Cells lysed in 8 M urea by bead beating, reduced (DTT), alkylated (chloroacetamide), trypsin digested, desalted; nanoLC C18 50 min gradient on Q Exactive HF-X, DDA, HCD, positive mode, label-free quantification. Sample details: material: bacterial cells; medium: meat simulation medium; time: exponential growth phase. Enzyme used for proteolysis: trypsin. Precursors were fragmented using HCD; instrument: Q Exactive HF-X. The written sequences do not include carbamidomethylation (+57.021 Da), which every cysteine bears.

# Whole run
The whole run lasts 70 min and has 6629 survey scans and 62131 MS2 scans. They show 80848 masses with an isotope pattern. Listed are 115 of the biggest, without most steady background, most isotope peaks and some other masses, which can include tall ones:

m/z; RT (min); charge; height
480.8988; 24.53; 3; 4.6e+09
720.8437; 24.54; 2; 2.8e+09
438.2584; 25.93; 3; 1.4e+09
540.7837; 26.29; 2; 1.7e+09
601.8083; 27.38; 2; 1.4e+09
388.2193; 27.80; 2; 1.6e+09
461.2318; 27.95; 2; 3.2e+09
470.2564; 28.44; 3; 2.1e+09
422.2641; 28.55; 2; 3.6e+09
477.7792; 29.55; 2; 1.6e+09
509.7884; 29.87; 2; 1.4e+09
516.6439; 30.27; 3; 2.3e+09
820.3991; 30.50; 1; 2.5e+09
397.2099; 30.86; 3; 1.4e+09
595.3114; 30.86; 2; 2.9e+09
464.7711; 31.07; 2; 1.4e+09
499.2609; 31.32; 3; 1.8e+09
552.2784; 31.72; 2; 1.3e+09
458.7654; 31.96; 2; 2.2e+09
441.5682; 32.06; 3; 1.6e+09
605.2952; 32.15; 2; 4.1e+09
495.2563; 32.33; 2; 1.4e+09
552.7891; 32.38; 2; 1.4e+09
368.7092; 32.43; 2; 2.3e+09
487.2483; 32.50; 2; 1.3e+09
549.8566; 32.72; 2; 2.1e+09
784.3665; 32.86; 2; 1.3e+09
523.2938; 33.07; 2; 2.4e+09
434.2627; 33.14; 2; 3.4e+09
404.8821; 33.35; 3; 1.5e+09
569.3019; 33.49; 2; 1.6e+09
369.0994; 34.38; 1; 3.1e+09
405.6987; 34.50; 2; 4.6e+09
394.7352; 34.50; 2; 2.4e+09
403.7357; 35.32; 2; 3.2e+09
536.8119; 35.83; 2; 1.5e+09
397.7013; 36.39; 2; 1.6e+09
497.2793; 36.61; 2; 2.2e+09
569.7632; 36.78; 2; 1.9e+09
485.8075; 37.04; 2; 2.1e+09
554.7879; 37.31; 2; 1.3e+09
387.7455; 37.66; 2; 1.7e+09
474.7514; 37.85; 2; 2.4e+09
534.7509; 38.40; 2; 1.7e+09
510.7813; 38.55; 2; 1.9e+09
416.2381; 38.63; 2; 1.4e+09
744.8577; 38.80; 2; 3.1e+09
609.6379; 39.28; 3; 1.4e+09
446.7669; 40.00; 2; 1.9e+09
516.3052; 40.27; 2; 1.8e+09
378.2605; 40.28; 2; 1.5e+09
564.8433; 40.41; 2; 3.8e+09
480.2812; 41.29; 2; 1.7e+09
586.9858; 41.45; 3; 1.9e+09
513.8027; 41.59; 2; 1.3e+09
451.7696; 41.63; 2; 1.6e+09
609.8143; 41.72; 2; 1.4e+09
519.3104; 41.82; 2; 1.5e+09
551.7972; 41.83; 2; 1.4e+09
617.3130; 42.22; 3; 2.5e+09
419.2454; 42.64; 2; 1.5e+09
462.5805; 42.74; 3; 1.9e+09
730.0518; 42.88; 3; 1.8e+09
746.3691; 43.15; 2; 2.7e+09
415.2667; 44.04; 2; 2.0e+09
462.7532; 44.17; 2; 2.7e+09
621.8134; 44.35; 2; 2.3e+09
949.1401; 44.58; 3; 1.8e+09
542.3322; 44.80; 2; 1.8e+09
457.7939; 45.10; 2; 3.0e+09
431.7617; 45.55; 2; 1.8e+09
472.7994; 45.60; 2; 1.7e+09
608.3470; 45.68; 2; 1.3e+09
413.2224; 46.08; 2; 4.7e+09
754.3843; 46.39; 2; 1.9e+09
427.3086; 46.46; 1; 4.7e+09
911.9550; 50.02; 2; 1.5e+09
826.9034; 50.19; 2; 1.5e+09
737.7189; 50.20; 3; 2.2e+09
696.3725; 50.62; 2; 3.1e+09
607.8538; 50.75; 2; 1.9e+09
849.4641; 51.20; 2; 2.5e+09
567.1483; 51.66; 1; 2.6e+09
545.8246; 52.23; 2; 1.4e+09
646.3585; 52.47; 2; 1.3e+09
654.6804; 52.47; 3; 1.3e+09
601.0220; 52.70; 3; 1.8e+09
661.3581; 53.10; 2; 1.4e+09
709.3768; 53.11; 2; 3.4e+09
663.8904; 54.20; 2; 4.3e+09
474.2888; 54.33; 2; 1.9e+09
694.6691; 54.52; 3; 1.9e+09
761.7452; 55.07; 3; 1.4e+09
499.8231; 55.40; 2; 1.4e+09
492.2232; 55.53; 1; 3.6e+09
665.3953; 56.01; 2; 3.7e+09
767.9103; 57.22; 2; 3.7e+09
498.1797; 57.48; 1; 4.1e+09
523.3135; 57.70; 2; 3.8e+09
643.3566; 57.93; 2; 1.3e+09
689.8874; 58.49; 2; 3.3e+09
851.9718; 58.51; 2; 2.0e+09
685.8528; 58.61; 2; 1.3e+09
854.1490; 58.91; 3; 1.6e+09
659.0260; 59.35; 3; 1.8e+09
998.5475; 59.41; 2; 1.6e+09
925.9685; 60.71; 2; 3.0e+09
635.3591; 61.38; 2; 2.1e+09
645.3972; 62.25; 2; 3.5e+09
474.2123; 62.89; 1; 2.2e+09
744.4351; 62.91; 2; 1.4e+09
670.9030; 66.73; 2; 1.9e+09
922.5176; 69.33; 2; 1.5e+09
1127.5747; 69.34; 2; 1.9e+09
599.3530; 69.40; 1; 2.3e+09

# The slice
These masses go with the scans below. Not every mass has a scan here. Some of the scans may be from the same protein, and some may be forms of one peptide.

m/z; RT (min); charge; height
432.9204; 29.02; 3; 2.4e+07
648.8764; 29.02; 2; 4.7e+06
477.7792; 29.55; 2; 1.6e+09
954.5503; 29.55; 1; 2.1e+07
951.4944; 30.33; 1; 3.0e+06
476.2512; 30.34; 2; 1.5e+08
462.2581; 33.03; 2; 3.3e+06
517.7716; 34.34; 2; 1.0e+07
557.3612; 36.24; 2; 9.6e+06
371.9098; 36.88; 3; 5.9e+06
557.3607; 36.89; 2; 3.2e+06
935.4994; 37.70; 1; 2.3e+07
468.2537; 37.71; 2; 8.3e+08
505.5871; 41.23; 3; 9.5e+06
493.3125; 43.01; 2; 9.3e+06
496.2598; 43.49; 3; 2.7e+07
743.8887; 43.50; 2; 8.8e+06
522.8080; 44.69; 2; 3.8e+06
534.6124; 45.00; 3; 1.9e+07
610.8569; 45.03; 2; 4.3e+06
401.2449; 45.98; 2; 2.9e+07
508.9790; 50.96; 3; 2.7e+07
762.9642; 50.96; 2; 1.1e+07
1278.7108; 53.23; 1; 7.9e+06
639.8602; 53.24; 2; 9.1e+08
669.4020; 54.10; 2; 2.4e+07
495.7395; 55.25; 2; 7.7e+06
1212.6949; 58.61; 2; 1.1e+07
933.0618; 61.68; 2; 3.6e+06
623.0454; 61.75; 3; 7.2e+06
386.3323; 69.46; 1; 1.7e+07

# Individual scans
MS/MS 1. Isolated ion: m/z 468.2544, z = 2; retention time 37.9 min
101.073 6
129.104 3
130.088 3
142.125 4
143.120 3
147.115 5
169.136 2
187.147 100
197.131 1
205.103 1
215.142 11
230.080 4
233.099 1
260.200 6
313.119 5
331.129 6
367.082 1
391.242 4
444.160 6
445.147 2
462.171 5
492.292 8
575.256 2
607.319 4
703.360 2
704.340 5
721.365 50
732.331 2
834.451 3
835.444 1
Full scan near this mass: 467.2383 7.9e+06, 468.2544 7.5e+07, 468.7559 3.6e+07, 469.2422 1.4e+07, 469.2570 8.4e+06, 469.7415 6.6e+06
Identified fragments: 147.115 -> y1; 260.200 -> y2; 391.242 -> y3; 492.292 -> y4; 607.319 -> y5; 721.365 -> y6; 834.451 -> y7; 215.142 -> b2; 129.104 -> y1-H2O; 130.088 -> y1-NH3; 703.360 -> y6-H2O; 704.340 -> y6-NH3; 197.131 -> b2-H2O; 187.147 -> a2; 205.103 -> int TM-CO; 230.080 -> int ND; 233.099 -> int TM; 313.119 -> int NDT-H2O; 331.129 -> int NDT; 462.171 -> int NDTM
Leading candidate: TINDTMLK
Posterior probability: 0.99

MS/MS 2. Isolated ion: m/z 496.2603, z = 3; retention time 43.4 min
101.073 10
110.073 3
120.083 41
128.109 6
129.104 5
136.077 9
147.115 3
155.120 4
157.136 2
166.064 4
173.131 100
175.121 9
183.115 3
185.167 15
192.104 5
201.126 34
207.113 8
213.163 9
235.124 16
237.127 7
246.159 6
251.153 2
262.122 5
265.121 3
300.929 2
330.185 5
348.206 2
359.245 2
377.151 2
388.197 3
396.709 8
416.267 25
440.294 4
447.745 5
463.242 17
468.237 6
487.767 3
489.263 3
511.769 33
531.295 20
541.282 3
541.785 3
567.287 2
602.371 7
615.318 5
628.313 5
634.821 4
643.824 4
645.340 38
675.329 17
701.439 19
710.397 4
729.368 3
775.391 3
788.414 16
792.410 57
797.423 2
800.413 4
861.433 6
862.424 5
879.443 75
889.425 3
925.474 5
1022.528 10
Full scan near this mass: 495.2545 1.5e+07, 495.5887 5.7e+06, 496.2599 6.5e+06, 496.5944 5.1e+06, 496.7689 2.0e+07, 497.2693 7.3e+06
Identified fragments: 175.121 -> y1; 489.263 -> y3; 675.329 -> y5; 788.414 -> y6; 925.474 -> y7; 463.242 -> y7 2+; 1022.528 -> y8; 511.769 -> y8 2+; 643.824 -> y10 2+; 201.126 -> b2; 634.821 -> y10-H2O 2+; 183.115 -> b2-H2O; 173.131 -> a2; 348.206 -> int PHL; 101.073 -> imm. Q; 110.073 -> imm. H; 136.077 -> imm. Y
Leading candidate: TVYTPHLGEWQR
Posterior probability: 0.99
Probably mixed in: ISFNDGLAR, charge 2, m/z 496.77; its peaks: 246.159 -> y2; 359.245 -> y3; 416.267 -> y4; 531.295 -> y5; 645.340 -> y6; 792.410 -> y7; 879.443 -> y8

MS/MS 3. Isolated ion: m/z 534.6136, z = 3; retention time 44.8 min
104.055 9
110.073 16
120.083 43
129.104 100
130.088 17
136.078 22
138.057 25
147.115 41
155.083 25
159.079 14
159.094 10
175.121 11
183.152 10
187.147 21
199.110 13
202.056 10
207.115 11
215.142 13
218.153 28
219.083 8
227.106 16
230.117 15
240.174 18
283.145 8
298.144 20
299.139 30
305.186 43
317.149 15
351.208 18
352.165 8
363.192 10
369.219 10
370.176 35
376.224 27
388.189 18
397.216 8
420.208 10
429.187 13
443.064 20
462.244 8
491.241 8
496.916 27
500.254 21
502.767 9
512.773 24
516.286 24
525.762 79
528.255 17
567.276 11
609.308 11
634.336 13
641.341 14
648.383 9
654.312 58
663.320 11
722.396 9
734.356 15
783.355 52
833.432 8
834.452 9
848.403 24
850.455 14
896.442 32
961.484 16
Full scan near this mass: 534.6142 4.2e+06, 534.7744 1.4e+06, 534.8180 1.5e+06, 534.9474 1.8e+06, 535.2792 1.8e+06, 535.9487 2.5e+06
Identified fragments: 147.115 -> y1; 363.192 -> y3; 500.254 -> y4; 663.320 -> y5; 734.356 -> y6; 848.403 -> y7; 961.484 -> y8; 496.916 -> y13 3+; 641.341 -> b6; 129.104 -> y1-H2O; 130.088 -> y1-NH3; 850.455 -> b8-H2O; 183.152 -> a2; 104.055 -> imm. M; 110.073 -> imm. H; 136.078 -> imm. Y
Leading candidate: LPEAMVLNAYHSEK
Posterior probability: 0.99

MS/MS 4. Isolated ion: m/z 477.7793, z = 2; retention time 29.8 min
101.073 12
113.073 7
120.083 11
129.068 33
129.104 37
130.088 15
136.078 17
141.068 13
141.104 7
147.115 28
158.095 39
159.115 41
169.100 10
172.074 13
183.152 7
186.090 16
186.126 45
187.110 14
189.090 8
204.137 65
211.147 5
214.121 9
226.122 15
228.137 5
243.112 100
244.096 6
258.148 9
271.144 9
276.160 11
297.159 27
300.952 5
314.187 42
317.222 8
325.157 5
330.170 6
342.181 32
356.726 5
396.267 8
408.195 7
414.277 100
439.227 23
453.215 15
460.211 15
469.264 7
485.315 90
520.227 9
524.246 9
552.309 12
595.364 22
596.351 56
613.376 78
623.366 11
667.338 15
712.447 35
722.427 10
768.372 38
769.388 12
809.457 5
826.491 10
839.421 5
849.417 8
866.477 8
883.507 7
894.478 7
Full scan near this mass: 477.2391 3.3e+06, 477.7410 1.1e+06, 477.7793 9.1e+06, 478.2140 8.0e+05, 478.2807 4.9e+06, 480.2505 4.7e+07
Identified fragments: 147.115 -> y1; 204.137 -> y2; 317.222 -> y3; 414.277 -> y4; 485.315 -> y5; 613.376 -> y6; 712.447 -> y7; 356.726 -> y7 2+; 826.491 -> y8; 883.507 -> y9; 129.068 -> b2; 243.112 -> b3; 342.181 -> b4; 129.104 -> y1-H2O; 130.088 -> y1-NH3; 186.126 -> y2-H2O; 187.110 -> y2-NH3; 396.267 -> y4-H2O; 596.351 -> y6-NH3; 809.457 -> y8-NH3; 866.477 -> y9-NH3; 325.157 -> b4-NH3; 453.215 -> b5-NH3; 101.073 -> a2; 314.187 -> a4; 469.264 -> precursor-NH3 2+; 141.104 -> int AP-CO; 169.100 -> int AP; 172.074 -> int GN; 183.152 -> int PI-CO; 211.147 -> int PI; 214.121 -> int NV; 228.137 -> int VQ; 271.144 -> int GNV; 297.159 -> int QAP
Leading candidate: AGNVQAPIGK
Posterior probability: 0.99

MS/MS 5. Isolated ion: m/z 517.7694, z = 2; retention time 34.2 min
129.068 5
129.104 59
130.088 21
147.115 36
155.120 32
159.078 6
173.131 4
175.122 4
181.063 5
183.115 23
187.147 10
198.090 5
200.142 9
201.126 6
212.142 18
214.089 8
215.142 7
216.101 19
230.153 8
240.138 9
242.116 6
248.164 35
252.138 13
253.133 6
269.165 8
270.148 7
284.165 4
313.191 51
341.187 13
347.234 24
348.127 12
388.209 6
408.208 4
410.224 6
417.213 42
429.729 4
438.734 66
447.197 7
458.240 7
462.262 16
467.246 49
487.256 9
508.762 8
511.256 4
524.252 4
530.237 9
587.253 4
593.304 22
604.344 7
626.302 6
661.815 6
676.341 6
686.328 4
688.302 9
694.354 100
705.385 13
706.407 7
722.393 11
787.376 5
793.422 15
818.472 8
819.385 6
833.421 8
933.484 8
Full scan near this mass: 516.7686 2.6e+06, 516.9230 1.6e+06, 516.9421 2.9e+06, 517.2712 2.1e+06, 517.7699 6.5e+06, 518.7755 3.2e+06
Identified fragments: 147.115 -> y1; 248.164 -> y2; 347.234 -> y3; 462.262 -> y4; 593.304 -> y5; 694.354 -> y6; 793.422 -> y7; 438.734 -> y8 2+; 933.484 -> y9; 467.246 -> y9 2+; 159.078 -> b2; 242.116 -> b3; 341.187 -> b4; 688.302 -> b7; 787.376 -> b8; 129.104 -> y1-H2O; 130.088 -> y1-NH3; 230.153 -> y2-H2O; 676.341 -> y6-H2O; 388.209 -> y7-H2O 2+; 429.729 -> y8-H2O 2+; 458.240 -> y9-H2O 2+; 313.191 -> a4; 508.762 -> precursor-H2O 2+; 155.120 -> int T(-h2o)V-CO; 173.131 -> int VT-CO; 183.115 -> int T(-h2o)V; 201.126 -> int VT; 240.138 -> int GT(-h2o)V; 284.165 -> int T(-h2o)VT; 348.127 -> int TMD; 447.197 -> int VTMD
Leading candidate: TGT(-h2o)VTMDVTK
Posterior probability: 0.85
Close rivals: something else (confidence 0.15)

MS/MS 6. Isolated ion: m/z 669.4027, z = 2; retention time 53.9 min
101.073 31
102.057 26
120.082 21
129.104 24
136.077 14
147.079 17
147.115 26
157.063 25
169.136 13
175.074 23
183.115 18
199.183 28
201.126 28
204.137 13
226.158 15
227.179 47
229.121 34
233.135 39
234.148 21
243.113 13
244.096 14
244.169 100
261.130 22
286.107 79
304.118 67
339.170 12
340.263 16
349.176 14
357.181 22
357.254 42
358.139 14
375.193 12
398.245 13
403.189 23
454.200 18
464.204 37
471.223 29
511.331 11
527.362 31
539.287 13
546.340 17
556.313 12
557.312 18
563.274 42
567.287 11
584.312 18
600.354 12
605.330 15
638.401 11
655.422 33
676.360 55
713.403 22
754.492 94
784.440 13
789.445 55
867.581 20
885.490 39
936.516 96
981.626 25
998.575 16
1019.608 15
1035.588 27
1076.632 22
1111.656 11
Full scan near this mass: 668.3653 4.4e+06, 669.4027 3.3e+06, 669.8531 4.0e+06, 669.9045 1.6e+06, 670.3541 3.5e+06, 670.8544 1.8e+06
Identified fragments: 147.115 -> y1; 244.169 -> y2; 357.254 -> y3; 527.362 -> y5; 655.422 -> y6; 754.492 -> y7; 867.581 -> y8; 981.626 -> y9; 229.121 -> b2; 357.181 -> b3; 471.223 -> b4; 584.312 -> b5; 129.104 -> y1-H2O; 226.158 -> y2-H2O; 638.401 -> y6-NH3; 339.170 -> b3-H2O; 454.200 -> b4-NH3; 567.287 -> b5-NH3; 1076.632 -> b10-H2O; 201.126 -> a2; 556.313 -> a5; 358.139 -> int DQN; 398.245 -> int IVQG; 101.073 -> imm. Q
Leading candidate: LDQNIVQGILPK
Posterior probability: 0.99
Probably mixed in: SSEVFLLVDDSK, charge 2, m/z 669.85; its peaks: 175.074 -> b2; 234.148 -> y2; 304.118 -> b3; 349.176 -> y3; 403.189 -> b4; 464.204 -> y4; 563.274 -> y5; 676.360 -> y6; 789.445 -> y7; 936.516 -> y8; 1035.588 -> y9

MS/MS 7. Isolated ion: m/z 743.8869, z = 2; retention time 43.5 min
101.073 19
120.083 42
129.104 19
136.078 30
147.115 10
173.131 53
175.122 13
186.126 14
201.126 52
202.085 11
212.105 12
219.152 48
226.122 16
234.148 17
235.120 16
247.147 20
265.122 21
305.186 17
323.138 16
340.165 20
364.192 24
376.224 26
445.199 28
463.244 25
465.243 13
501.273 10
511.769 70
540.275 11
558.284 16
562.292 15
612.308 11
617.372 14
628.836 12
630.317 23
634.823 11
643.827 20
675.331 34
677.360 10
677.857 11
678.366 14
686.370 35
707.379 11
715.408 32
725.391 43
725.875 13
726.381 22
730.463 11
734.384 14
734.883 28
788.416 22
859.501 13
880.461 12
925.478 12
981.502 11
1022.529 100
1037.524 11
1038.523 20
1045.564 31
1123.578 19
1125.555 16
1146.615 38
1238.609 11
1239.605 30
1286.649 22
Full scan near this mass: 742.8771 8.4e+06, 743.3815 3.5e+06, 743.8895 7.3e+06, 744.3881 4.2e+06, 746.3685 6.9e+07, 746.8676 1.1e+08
The same neutral mass as scan 2, at another charge and at about the same time. The peaks in common include scan 2's y1, y5, y6, y7, y7 2+, y8, y8 2+ and y10 2+.
Identified fragments: 175.122 -> y1; 675.331 -> y5; 788.416 -> y6; 925.478 -> y7; 463.244 -> y7 2+; 1022.529 -> y8; 511.769 -> y8 2+; 1123.578 -> y9; 1286.649 -> y10; 643.827 -> y10 2+; 201.126 -> b2; 364.192 -> b3; 465.243 -> b4; 562.292 -> b5; 634.823 -> y10-H2O 2+; 173.131 -> a2; 734.883 -> precursor-H2O 2+; 101.073 -> imm. Q; 136.078 -> imm. Y
Leading candidate: TVYTPHLGEWQR
Posterior probability: 0.99

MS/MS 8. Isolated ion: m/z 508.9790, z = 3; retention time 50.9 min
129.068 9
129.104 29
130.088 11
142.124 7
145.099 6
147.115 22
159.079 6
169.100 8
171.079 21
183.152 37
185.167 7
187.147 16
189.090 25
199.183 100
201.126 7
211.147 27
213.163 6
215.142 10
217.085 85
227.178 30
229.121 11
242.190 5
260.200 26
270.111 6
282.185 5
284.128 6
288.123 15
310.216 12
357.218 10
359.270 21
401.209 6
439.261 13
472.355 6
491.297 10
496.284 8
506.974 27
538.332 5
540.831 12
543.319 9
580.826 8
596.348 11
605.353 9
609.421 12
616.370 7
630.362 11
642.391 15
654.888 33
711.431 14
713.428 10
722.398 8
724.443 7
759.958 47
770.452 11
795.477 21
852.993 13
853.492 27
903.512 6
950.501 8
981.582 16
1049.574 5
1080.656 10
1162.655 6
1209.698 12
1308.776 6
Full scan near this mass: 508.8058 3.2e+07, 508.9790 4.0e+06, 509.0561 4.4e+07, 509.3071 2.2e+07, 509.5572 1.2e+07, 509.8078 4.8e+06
Identified fragments: 147.115 -> y1; 616.370 -> y6; 713.428 -> y7; 357.218 -> y7 2+; 770.452 -> y8; 543.319 -> b5; 642.391 -> b6; 129.104 -> y1-H2O; 130.088 -> y1-NH3; 795.477 -> b8-NH3
Leading candidate: KSDVIVIGPGLGLEK
Posterior probability: 0.85
Close rivals: something else (confidence 0.15)
Probably mixed in: ILTDAPIVEVKEDHIVLK, charge 4, m/z 508.81; its peaks: 227.178 -> b2; 260.200 -> y2; 359.270 -> y3; 472.355 -> y4; 609.421 -> y5; 724.443 -> y6; 853.492 -> y7; 981.582 -> y8; 1080.656 -> y9; 1209.698 -> y10; 1308.776 -> y11

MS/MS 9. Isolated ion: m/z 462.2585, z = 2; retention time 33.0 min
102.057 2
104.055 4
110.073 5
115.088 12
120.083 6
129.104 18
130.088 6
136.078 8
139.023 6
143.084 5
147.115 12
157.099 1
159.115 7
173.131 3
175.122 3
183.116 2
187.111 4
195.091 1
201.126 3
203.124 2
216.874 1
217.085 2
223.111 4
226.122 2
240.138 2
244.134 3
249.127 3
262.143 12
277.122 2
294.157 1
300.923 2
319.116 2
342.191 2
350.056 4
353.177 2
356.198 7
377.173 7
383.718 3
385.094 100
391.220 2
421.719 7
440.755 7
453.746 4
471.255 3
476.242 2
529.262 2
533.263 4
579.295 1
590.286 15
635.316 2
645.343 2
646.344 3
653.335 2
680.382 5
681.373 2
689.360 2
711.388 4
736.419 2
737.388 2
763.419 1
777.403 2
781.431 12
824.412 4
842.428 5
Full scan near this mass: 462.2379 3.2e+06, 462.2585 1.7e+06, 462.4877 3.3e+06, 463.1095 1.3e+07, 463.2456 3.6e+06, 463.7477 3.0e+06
Identified fragments: 147.115 -> y1; 262.143 -> y2; 680.382 -> y5; 781.431 -> y6; 391.220 -> y6 2+; 143.084 -> b1; 244.134 -> b2; 777.403 -> b6; 129.104 -> y1-H2O; 130.088 -> y1-NH3; 763.419 -> y6-H2O; 226.122 -> b2-H2O; 645.343 -> b5-NH3; 115.088 -> a1; 453.746 -> precursor-NH3 2+; 136.078 -> imm. Y
Leading candidate: (carb)-VTYRVDK
Posterior probability: 0.90

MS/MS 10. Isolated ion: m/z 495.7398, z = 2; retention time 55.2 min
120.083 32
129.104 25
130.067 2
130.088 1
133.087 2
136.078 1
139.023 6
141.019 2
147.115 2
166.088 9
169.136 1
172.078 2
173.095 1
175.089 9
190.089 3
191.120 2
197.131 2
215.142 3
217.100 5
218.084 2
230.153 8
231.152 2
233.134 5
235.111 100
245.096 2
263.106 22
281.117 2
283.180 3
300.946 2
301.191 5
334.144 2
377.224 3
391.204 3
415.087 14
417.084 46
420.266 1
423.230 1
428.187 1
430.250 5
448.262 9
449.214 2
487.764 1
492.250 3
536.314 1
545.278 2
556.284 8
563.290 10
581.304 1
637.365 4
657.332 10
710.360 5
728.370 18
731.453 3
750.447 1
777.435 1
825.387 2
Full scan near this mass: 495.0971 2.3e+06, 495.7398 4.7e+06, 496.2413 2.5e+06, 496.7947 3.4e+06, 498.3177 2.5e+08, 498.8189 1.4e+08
Identified fragments: 166.088 -> y1; 281.117 -> y2; 428.187 -> y3; 556.284 -> y4; 657.332 -> y5; 728.370 -> y6; 263.106 -> b2; 334.144 -> b3; 563.290 -> b5; 710.360 -> b6; 825.387 -> b7; 245.096 -> b2-H2O; 545.278 -> b5-H2O; 235.111 -> a2; 173.095 -> int AT; 230.153 -> int TK; 283.180 -> int ATK-H2O; 301.191 -> int ATK; 377.224 -> int TKF; 391.204 -> int KFD; 448.262 -> int FATK; 492.250 -> int TKFD; 120.083 -> imm. F
Leading candidate: DFATKFDF
Posterior probability: 0.99

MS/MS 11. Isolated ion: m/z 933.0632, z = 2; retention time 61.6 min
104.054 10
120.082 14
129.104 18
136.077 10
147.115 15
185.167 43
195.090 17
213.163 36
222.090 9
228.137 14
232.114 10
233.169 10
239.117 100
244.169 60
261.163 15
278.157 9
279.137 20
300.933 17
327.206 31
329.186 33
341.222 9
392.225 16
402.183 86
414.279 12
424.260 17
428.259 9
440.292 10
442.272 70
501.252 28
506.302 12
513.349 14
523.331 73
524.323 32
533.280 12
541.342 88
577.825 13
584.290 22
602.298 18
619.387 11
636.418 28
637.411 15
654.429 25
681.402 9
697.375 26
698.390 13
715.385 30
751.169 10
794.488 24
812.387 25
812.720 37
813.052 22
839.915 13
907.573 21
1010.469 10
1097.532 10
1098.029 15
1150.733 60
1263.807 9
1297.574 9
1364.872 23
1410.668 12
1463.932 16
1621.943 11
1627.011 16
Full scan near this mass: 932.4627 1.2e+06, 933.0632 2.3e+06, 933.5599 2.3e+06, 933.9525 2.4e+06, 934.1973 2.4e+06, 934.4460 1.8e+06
Identified fragments: 147.115 -> y1; 244.169 -> y2; 1150.733 -> y10; 1263.807 -> y11; 1364.872 -> y12; 1463.932 -> y13; 1627.011 -> y14; 239.117 -> b2; 402.183 -> b3; 501.252 -> b4; 602.298 -> b5; 715.385 -> b6; 577.825 -> b10 2+; 698.390 -> b12 2+; 1621.943 -> b14; 129.104 -> y1-H2O; 584.290 -> b5-H2O; 697.375 -> b6-H2O; 681.402 -> int PTQIIQ; 136.077 -> imm. Y
Leading candidate: THYVTLPTQIIQLIPK
Posterior probability: 0.99

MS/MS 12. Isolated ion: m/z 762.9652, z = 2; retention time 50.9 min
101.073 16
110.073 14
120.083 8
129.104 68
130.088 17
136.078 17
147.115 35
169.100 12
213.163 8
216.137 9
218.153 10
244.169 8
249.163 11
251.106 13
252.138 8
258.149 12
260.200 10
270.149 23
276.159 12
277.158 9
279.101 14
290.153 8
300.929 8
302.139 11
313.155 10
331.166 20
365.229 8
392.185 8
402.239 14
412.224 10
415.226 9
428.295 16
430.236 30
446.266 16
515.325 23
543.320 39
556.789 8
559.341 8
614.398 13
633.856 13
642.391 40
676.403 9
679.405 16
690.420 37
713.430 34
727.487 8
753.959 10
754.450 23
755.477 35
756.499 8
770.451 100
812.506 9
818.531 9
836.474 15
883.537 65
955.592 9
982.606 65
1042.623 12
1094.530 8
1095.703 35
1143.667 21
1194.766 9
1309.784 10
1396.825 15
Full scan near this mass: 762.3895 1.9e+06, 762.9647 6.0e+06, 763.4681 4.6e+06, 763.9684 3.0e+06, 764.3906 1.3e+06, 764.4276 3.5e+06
The same neutral mass as scan 8, at another charge and at about the same time. Recurring here: that scan's b5, b6, y1, y7 and y8.
Identified fragments: 147.115 -> y1; 276.159 -> y2; 446.266 -> y4; 713.430 -> y7; 770.451 -> y8; 883.537 -> y9; 982.606 -> y10; 1194.766 -> y12; 1309.784 -> y13; 1396.825 -> y14; 216.137 -> b2; 331.166 -> b3; 430.236 -> b4; 543.320 -> b5; 642.391 -> b6; 755.477 -> b7; 812.506 -> b8; 129.104 -> y1-H2O; 130.088 -> y1-NH3; 258.149 -> y2-H2O; 313.155 -> b3-H2O; 412.224 -> b4-H2O; 402.239 -> a4; 515.325 -> a5; 614.398 -> a6; 753.959 -> precursor-H2O 2+; 754.450 -> precursor-NH3 2+; 213.163 -> int VI; 302.139 -> int SDV; 415.226 -> int SDVI
Leading candidate: KSDVIVIGPGLGLEK
Posterior probability: 0.99

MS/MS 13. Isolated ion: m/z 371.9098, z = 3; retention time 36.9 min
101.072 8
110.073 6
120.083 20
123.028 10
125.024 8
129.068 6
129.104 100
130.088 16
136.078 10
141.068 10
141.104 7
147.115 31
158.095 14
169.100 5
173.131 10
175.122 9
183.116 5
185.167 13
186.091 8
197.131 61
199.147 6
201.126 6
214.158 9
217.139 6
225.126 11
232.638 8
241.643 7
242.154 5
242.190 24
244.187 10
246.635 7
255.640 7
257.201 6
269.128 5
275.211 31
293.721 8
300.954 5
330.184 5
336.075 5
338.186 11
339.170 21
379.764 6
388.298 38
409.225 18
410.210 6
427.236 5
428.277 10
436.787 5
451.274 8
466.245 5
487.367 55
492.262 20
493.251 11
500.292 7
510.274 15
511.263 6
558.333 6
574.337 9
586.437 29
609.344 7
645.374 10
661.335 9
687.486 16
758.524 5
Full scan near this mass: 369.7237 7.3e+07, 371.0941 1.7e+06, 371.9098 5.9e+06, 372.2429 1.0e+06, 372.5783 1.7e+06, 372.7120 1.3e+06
Identified fragments: 147.115 -> y1; 275.211 -> y2; 388.298 -> y3; 487.367 -> y4; 244.187 -> y4 2+; 586.437 -> y5; 293.721 -> y5 2+; 687.486 -> y6; 758.524 -> y7; 379.764 -> y7 2+; 436.787 -> y8 2+; 242.154 -> b2; 427.236 -> b4; 129.104 -> y1-H2O; 130.088 -> y1-NH3; 257.201 -> y2-H2O; 428.277 -> y8-NH3 2+; 225.126 -> b2-NH3; 338.186 -> b3-H2O; 339.170 -> b3-NH3; 409.225 -> b4-H2O; 410.210 -> b4-NH3; 510.274 -> b5-H2O; 511.263 -> b5-NH3; 609.344 -> b6-H2O; 101.072 -> a1; 214.158 -> a2; 158.095 -> int NA-CO; 173.131 -> int TV-CO; 183.116 -> int TV-H2O; 186.091 -> int NA; 199.147 -> int VV; 201.126 -> int TV; 242.190 -> int LK
Leading candidate: QLNATVVLKK
Posterior probability: 0.99

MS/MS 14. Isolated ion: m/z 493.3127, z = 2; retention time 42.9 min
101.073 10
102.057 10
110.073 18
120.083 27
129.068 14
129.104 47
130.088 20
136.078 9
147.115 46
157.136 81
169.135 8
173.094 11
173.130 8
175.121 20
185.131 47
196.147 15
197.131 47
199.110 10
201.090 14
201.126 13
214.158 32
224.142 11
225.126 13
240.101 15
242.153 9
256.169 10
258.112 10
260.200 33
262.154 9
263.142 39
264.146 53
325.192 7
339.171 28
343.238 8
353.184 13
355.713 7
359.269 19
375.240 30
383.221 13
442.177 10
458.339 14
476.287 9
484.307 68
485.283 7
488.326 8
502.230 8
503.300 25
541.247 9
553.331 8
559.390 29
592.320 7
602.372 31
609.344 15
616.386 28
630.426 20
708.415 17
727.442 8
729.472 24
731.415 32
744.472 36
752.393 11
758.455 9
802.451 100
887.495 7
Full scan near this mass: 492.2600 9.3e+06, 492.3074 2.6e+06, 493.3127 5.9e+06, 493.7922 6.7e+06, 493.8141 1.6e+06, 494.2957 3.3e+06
Compared with scan 13, this peptide measures about 128.10 Da lighter. The peaks in common include scan 13's b2 and y1. Moved by the same mass: scan 13's y3 to 260.200 (y2 here), y4 to 359.269 (y3 here), y5 to 458.339 (y4 here), y6 to 559.390 (y5 here), y7 to 630.426 (y6 here).
Identified fragments: 147.115 -> y1; 260.200 -> y2; 359.269 -> y3; 458.339 -> y4; 559.390 -> y5; 630.426 -> y6; 744.472 -> y7; 242.153 -> b2; 129.104 -> y1-H2O; 130.088 -> y1-NH3; 727.442 -> y7-NH3; 224.142 -> b2-H2O; 225.126 -> b2-NH3; 339.171 -> b3-NH3; 609.344 -> b6-H2O; 708.415 -> b7-H2O; 101.073 -> a1; 214.158 -> a2; 484.307 -> precursor-H2O 2+
Leading candidate: QLNATVVLK
Posterior probability: 0.99

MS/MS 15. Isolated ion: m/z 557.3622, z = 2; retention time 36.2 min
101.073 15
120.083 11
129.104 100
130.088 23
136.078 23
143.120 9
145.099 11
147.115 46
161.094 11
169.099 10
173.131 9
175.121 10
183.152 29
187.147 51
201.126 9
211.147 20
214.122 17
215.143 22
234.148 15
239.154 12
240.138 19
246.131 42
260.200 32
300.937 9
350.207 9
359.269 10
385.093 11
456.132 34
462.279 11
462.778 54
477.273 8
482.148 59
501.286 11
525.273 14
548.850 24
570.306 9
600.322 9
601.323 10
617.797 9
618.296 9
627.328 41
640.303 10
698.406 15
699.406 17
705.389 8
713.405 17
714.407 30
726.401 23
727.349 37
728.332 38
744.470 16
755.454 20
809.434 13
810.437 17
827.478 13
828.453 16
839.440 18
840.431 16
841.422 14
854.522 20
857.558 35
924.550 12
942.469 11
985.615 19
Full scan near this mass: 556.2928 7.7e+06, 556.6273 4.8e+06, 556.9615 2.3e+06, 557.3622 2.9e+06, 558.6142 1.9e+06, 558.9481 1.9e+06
Relative to scan 14, this peptide measures about 128.10 Da heavier. Shared peaks include that scan's y1, y2, y3 and y7.
Identified fragments: 147.115 -> y1; 260.200 -> y2; 359.269 -> y3; 744.470 -> y7; 857.558 -> y8; 985.615 -> y9; 755.454 -> b7; 854.522 -> b8; 129.104 -> y1-H2O; 130.088 -> y1-NH3; 239.154 -> b2-H2O; 240.138 -> b2-NH3; 548.850 -> precursor-NH3 2+; 101.073 -> imm. Q
Leading candidate: KQLNATVVLK
Posterior probability: 0.99
Probably mixed in: AIRNDGVTLSDYQSK, charge 3, m/z 556.29; its peaks: 234.148 -> y2; 525.273 -> y4; 570.306 -> b5; 627.328 -> b6; 640.303 -> y5; 726.401 -> b7

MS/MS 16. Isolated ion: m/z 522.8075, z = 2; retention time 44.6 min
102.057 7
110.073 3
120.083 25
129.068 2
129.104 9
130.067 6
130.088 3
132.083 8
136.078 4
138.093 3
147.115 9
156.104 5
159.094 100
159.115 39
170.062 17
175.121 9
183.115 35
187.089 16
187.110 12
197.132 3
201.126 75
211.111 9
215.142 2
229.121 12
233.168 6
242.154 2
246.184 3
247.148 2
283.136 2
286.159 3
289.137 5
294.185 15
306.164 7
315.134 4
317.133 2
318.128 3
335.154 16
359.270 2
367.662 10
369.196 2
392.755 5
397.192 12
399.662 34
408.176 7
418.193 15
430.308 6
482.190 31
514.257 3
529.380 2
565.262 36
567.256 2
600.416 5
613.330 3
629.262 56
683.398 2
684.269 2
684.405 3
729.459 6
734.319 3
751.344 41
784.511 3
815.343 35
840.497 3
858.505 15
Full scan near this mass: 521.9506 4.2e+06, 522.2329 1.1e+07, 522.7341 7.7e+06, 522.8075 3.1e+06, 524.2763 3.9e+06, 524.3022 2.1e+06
Identified fragments: 147.115 -> y1; 246.184 -> y2; 359.270 -> y3; 430.308 -> y4; 529.380 -> y5; 600.416 -> y6; 729.459 -> y7; 858.505 -> y8; 187.110 -> b2; 129.104 -> y1-H2O; 130.088 -> y1-NH3; 840.497 -> y8-H2O; 159.115 -> a2; 102.057 -> imm. E
Leading candidate: SVEEAVALVK
Posterior probability: 0.90

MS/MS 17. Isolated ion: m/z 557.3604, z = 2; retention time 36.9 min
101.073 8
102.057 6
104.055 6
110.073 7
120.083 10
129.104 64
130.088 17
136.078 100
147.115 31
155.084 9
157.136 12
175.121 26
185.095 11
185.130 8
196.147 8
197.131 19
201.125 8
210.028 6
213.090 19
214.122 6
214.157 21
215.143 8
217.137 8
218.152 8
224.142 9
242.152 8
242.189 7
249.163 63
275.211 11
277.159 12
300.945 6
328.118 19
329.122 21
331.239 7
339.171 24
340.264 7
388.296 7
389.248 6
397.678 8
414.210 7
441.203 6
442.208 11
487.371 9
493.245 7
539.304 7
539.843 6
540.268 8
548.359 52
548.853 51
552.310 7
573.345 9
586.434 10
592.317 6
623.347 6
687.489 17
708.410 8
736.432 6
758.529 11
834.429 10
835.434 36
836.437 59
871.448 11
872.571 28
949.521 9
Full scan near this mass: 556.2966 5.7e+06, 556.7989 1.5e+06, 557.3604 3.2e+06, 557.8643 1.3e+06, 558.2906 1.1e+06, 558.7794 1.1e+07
The same neutral mass as scan 13, at another charge and at about the same time. The peaks in common include that scan's b2, y1, y2, y3, y4, y5, y6 and y7.
Identified fragments: 147.115 -> y1; 275.211 -> y2; 388.296 -> y3; 487.371 -> y4; 586.434 -> y5; 687.489 -> y6; 758.529 -> y7; 872.571 -> y8; 242.152 -> b2; 129.104 -> y1-H2O; 130.088 -> y1-NH3; 224.142 -> b2-H2O; 339.171 -> b3-NH3; 708.410 -> b7-H2O; 101.073 -> a1; 214.157 -> a2; 548.359 -> precursor-H2O 2+; 548.853 -> precursor-NH3 2+
Leading candidate: QLNATVVLKK
Posterior probability: 0.99

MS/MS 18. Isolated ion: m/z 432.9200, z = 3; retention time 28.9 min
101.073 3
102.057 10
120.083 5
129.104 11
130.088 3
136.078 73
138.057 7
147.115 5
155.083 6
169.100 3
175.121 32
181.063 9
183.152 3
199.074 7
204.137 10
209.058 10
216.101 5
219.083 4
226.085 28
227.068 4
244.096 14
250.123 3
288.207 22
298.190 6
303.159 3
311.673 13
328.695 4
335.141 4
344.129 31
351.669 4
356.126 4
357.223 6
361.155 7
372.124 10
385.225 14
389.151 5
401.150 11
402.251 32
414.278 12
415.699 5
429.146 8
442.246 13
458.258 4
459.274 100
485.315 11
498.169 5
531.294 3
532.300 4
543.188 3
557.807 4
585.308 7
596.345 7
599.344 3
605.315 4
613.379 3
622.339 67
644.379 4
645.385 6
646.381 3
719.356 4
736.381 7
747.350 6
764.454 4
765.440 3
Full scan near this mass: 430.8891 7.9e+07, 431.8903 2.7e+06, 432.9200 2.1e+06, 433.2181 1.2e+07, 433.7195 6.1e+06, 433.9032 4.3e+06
Compared with scan 4, this peptide measures about 342.19 Da heavier. Shared peaks include that scan's y1, y2, y4, y5 and y6. Moved by the same mass: scan 4's b3 to 585.308 (b6 here).
Identified fragments: 147.115 -> y1; 204.137 -> y2; 414.278 -> y4; 485.315 -> y5; 613.379 -> y6; 599.344 -> y12 2+; 585.308 -> b6; 442.246 -> b9 2+; 129.104 -> y1-H2O; 130.088 -> y1-NH3; 596.345 -> y6-NH3; 101.073 -> imm. Q
Leading candidate: VDKAGNVQAPIGK
Posterior probability: 0.90
Probably mixed in: ENYGNIR, charge 2, m/z 433.22; its peaks: 175.121 -> y1; 244.096 -> b2; 288.207 -> y2; 402.251 -> y3; 459.274 -> y4; 622.339 -> y5; 736.381 -> y6

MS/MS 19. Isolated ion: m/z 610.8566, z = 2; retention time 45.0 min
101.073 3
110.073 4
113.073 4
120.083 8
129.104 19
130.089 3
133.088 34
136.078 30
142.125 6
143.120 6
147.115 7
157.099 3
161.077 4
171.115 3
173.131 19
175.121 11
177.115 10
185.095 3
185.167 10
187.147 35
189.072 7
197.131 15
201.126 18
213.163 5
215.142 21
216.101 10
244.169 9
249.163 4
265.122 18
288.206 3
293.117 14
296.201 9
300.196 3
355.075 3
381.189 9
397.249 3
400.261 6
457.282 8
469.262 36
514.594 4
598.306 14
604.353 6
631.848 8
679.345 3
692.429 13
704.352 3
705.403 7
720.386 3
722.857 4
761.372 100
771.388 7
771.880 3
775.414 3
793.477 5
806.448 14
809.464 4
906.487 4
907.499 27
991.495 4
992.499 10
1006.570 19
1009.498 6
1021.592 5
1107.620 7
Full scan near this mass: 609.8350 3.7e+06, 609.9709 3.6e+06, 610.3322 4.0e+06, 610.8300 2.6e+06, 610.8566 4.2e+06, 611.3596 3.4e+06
Identified fragments: 147.115 -> y1; 400.261 -> y4; 457.282 -> y5; 604.353 -> y6; 705.403 -> y7; 806.448 -> y8; 907.499 -> y9; 1006.570 -> y10; 1107.620 -> y11; 215.142 -> b2; 129.104 -> y1-H2O; 130.089 -> y1-NH3; 197.131 -> b2-H2O; 296.201 -> b3-H2O; 397.249 -> b4-H2O; 187.147 -> a2; 120.083 -> imm. F
Leading candidate: ITVTTTFGPGVK
Posterior probability: 0.99

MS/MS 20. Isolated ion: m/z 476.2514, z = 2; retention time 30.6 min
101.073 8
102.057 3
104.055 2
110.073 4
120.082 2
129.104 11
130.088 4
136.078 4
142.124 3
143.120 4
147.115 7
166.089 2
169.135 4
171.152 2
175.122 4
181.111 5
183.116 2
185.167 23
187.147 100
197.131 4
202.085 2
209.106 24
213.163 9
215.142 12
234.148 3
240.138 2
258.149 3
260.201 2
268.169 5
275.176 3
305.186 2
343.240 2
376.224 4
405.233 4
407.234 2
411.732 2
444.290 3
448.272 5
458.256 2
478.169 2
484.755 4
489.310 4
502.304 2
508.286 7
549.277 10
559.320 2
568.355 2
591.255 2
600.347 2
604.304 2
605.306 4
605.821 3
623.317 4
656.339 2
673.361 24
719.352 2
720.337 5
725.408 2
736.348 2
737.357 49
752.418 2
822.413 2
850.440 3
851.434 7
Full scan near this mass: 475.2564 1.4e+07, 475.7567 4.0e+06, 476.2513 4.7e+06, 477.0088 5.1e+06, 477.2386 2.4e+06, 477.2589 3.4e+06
Relative to scan 1, this peptide measures about 15.99 Da heavier. Shared peaks include that scan's b2, y1 and y2. Shifted by that mass: that scan's y3 to 407.234, y4 to 508.286, y5 to 623.317, y6 to 737.357, y7 to 850.440.
Identified fragments: 147.115 -> y1; 260.201 -> y2; 407.234 -> y3; 508.286 -> y4; 623.317 -> y5; 737.357 -> y6; 850.440 -> y7; 215.142 -> b2; 129.104 -> y1-H2O; 130.088 -> y1-NH3; 343.240 -> y3-CH4SO; 444.290 -> y4-CH4SO; 559.320 -> y5-CH4SO; 605.306 -> y5-H2O; 673.361 -> y6-CH4SO; 719.352 -> y6-H2O; 720.337 -> y6-NH3; 197.131 -> b2-H2O; 187.147 -> a2; 478.169 -> int NDTM(ox); 104.055 -> imm. M
Leading candidate: TINDTM(ox)LK
Posterior probability: 0.99

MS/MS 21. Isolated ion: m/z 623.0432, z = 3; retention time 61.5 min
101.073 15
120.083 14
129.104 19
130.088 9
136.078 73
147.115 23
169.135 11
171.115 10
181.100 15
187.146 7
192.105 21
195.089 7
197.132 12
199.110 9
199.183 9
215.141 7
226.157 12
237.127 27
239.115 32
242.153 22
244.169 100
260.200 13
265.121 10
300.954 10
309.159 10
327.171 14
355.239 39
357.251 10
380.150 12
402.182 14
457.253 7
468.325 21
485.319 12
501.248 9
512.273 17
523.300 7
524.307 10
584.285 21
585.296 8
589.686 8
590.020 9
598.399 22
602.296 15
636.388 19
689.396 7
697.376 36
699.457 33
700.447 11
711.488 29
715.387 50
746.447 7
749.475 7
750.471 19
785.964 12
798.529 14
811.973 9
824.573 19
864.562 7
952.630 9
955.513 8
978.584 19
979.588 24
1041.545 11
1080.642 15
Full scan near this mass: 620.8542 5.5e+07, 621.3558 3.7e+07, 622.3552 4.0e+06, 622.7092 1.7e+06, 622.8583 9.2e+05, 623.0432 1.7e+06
Identified fragments: 147.115 -> y1; 244.169 -> y2; 357.251 -> y3; 598.399 -> y5; 711.488 -> y6; 824.573 -> y7; 952.630 -> y8; 239.115 -> b2; 402.182 -> b3; 501.248 -> b4; 602.296 -> b5; 715.387 -> b6; 457.253 -> b8 2+; 1041.545 -> b9; 129.104 -> y1-H2O; 130.088 -> y1-NH3; 226.157 -> y2-H2O; 584.285 -> b5-H2O; 697.376 -> b6-H2O; 512.273 -> b9-H2O 2+; 689.396 -> b12-H2O 2+; 171.115 -> int PT-CO; 181.100 -> int PT-H2O; 187.146 -> int TL-CO; 197.132 -> int TL-H2O; 199.110 -> int PT; 215.141 -> int TL; 242.153 -> int QI; 309.159 -> int PTQ-H2O; 327.171 -> int PTQ; 355.239 -> int QII; 468.325 -> int IIQL; 101.073 -> imm. Q; 136.078 -> imm. Y
Leading candidate: THYVTLPTQIIQLIPK selected as M+2
Posterior probability: 0.99

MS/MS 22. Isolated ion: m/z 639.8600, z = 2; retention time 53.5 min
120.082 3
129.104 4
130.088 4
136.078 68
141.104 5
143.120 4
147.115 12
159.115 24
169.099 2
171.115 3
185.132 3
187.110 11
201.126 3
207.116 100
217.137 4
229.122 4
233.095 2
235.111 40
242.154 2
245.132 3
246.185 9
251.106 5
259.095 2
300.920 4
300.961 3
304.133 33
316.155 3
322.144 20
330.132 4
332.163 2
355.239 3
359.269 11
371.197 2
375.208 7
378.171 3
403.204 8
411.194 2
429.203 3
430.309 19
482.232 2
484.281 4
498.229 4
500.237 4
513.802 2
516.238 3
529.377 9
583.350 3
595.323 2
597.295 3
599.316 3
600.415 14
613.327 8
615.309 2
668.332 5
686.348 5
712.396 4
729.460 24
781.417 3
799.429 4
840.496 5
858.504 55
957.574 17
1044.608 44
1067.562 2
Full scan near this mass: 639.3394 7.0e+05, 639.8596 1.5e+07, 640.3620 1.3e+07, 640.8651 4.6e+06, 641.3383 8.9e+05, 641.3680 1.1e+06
Compared with scan 16, the neutral mass is about 234.11 Da heavier. Shared peaks include scan 16's y1, y2, y3, y4, y5, y6, y7 and y8.
Identified fragments: 147.115 -> y1; 246.185 -> y2; 359.269 -> y3; 430.309 -> y4; 529.377 -> y5; 600.415 -> y6; 729.460 -> y7; 858.504 -> y8; 957.574 -> y9; 1044.608 -> y10; 235.111 -> b2; 322.144 -> b3; 129.104 -> y1-H2O; 130.088 -> y1-NH3; 840.496 -> y8-H2O; 513.802 -> y10-H2O 2+; 304.133 -> b3-H2O; 403.204 -> b4-H2O; 207.116 -> a2; 143.120 -> int AV-CO; 159.115 -> int SV-CO; 169.099 -> int SV-H2O; 171.115 -> int AV; 185.132 -> int AL; 187.110 -> int SV; 201.126 -> int VE-CO; 229.122 -> int VE; 233.095 -> int YS-H2O; 242.154 -> int AVA; 251.106 -> int YS; 259.095 -> int EE; 316.155 -> int SVE; 330.132 -> int EEA; 355.239 -> int AVAL; 371.197 -> int EAVA; 429.203 -> int VEEA; 136.078 -> imm. Y
Leading candidate: AYSVEEAVALVK
Posterior probability: 0.99

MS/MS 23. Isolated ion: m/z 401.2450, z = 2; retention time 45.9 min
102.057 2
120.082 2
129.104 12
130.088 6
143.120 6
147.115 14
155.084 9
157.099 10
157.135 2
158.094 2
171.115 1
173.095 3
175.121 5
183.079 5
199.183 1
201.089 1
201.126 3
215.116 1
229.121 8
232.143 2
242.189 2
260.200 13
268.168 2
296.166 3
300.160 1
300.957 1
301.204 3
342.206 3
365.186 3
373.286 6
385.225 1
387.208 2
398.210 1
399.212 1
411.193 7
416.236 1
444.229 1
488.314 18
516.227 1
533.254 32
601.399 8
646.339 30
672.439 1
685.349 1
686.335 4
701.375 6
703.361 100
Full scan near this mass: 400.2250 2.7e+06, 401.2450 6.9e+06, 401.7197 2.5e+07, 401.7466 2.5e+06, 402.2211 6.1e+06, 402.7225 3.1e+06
Identified fragments: 147.115 -> y1; 260.200 -> y2; 373.286 -> y3; 488.314 -> y4; 601.399 -> y5; 301.204 -> y5 2+; 672.439 -> y6; 201.089 -> b2; 129.104 -> y1-H2O; 130.088 -> y1-NH3; 242.189 -> y2-H2O; 183.079 -> b2-H2O; 296.166 -> b3-H2O; 411.193 -> b4-H2O; 102.057 -> a1; 173.095 -> a2; 300.160 -> int ALD; 342.206 -> int LDI
Leading candidate: EALDILK
Posterior probability: 0.95

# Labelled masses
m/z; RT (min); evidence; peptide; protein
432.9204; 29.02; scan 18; VDKAGNVQAPIGK; rplA
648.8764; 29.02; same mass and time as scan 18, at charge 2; VDKAGNVQAPIGK; rplA
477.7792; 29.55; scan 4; AGNVQAPIGK; rplA
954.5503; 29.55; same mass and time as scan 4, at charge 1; AGNVQAPIGK; rplA
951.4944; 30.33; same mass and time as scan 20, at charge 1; TINDTM(ox)LK; rplA
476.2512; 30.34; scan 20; TINDTM(ox)LK; rplA
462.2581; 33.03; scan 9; (carb)-VTYRVDK; rplA
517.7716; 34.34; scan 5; TGT(-h2o)VTMDVTK; rplA
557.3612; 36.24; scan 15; KQLNATVVLK; nnrD
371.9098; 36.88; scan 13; QLNATVVLKK; nnrD
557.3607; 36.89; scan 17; QLNATVVLKK; nnrD
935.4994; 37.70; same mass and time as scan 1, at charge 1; TINDTMLK; rplA
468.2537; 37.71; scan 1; TINDTMLK; rplA
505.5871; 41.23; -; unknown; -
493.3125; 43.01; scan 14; QLNATVVLK; nnrD
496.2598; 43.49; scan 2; TVYTPHLGEWQR; nnrD
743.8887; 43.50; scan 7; TVYTPHLGEWQR; nnrD
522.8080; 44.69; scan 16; SVEEAVALVK; rplA
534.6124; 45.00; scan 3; LPEAMVLNAYHSEK; nnrD
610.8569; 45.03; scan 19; ITVTTTFGPGVK; rplA
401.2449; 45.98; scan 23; EALDILK; nnrD
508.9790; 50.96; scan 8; KSDVIVIGPGLGLEK; nnrD
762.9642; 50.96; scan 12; KSDVIVIGPGLGLEK; nnrD
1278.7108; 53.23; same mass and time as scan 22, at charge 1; AYSVEEAVALVK; rplA
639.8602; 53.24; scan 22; AYSVEEAVALVK; rplA
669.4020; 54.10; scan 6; LDQNIVQGILPK; nnrD
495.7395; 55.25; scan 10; DFATKFDF; nnrD
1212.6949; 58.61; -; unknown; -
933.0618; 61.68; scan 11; THYVTLPTQIIQLIPK; nnrD
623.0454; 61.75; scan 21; THYVTLPTQIIQLIPK selected as M+2; nnrD
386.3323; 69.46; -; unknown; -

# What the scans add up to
- Scans 1, 4, 5, 9, 16, 18, 19, 20 and 22: 8 peptides of Large ribosomal subunit protein uL1 (rplA, A0AAW9JXZ9). These scans cover residues 20-31, 142-151, 161-177, 191-198 and 212-223 of its 229 residues.
- Scans 2, 3, 6, 7, 8, 10, 11, 12, 13, 14, 15, 17, 21 and 23: 10 peptides of ADP-dependent (S)-NAD(P)H-hydrate dehydratase (nnrD, A0AAW9K2G0). These scans cover residues 4-15, 72-85, 92-113, 147-158, 177-187, 252-267 and 271-278 of its 278 residues.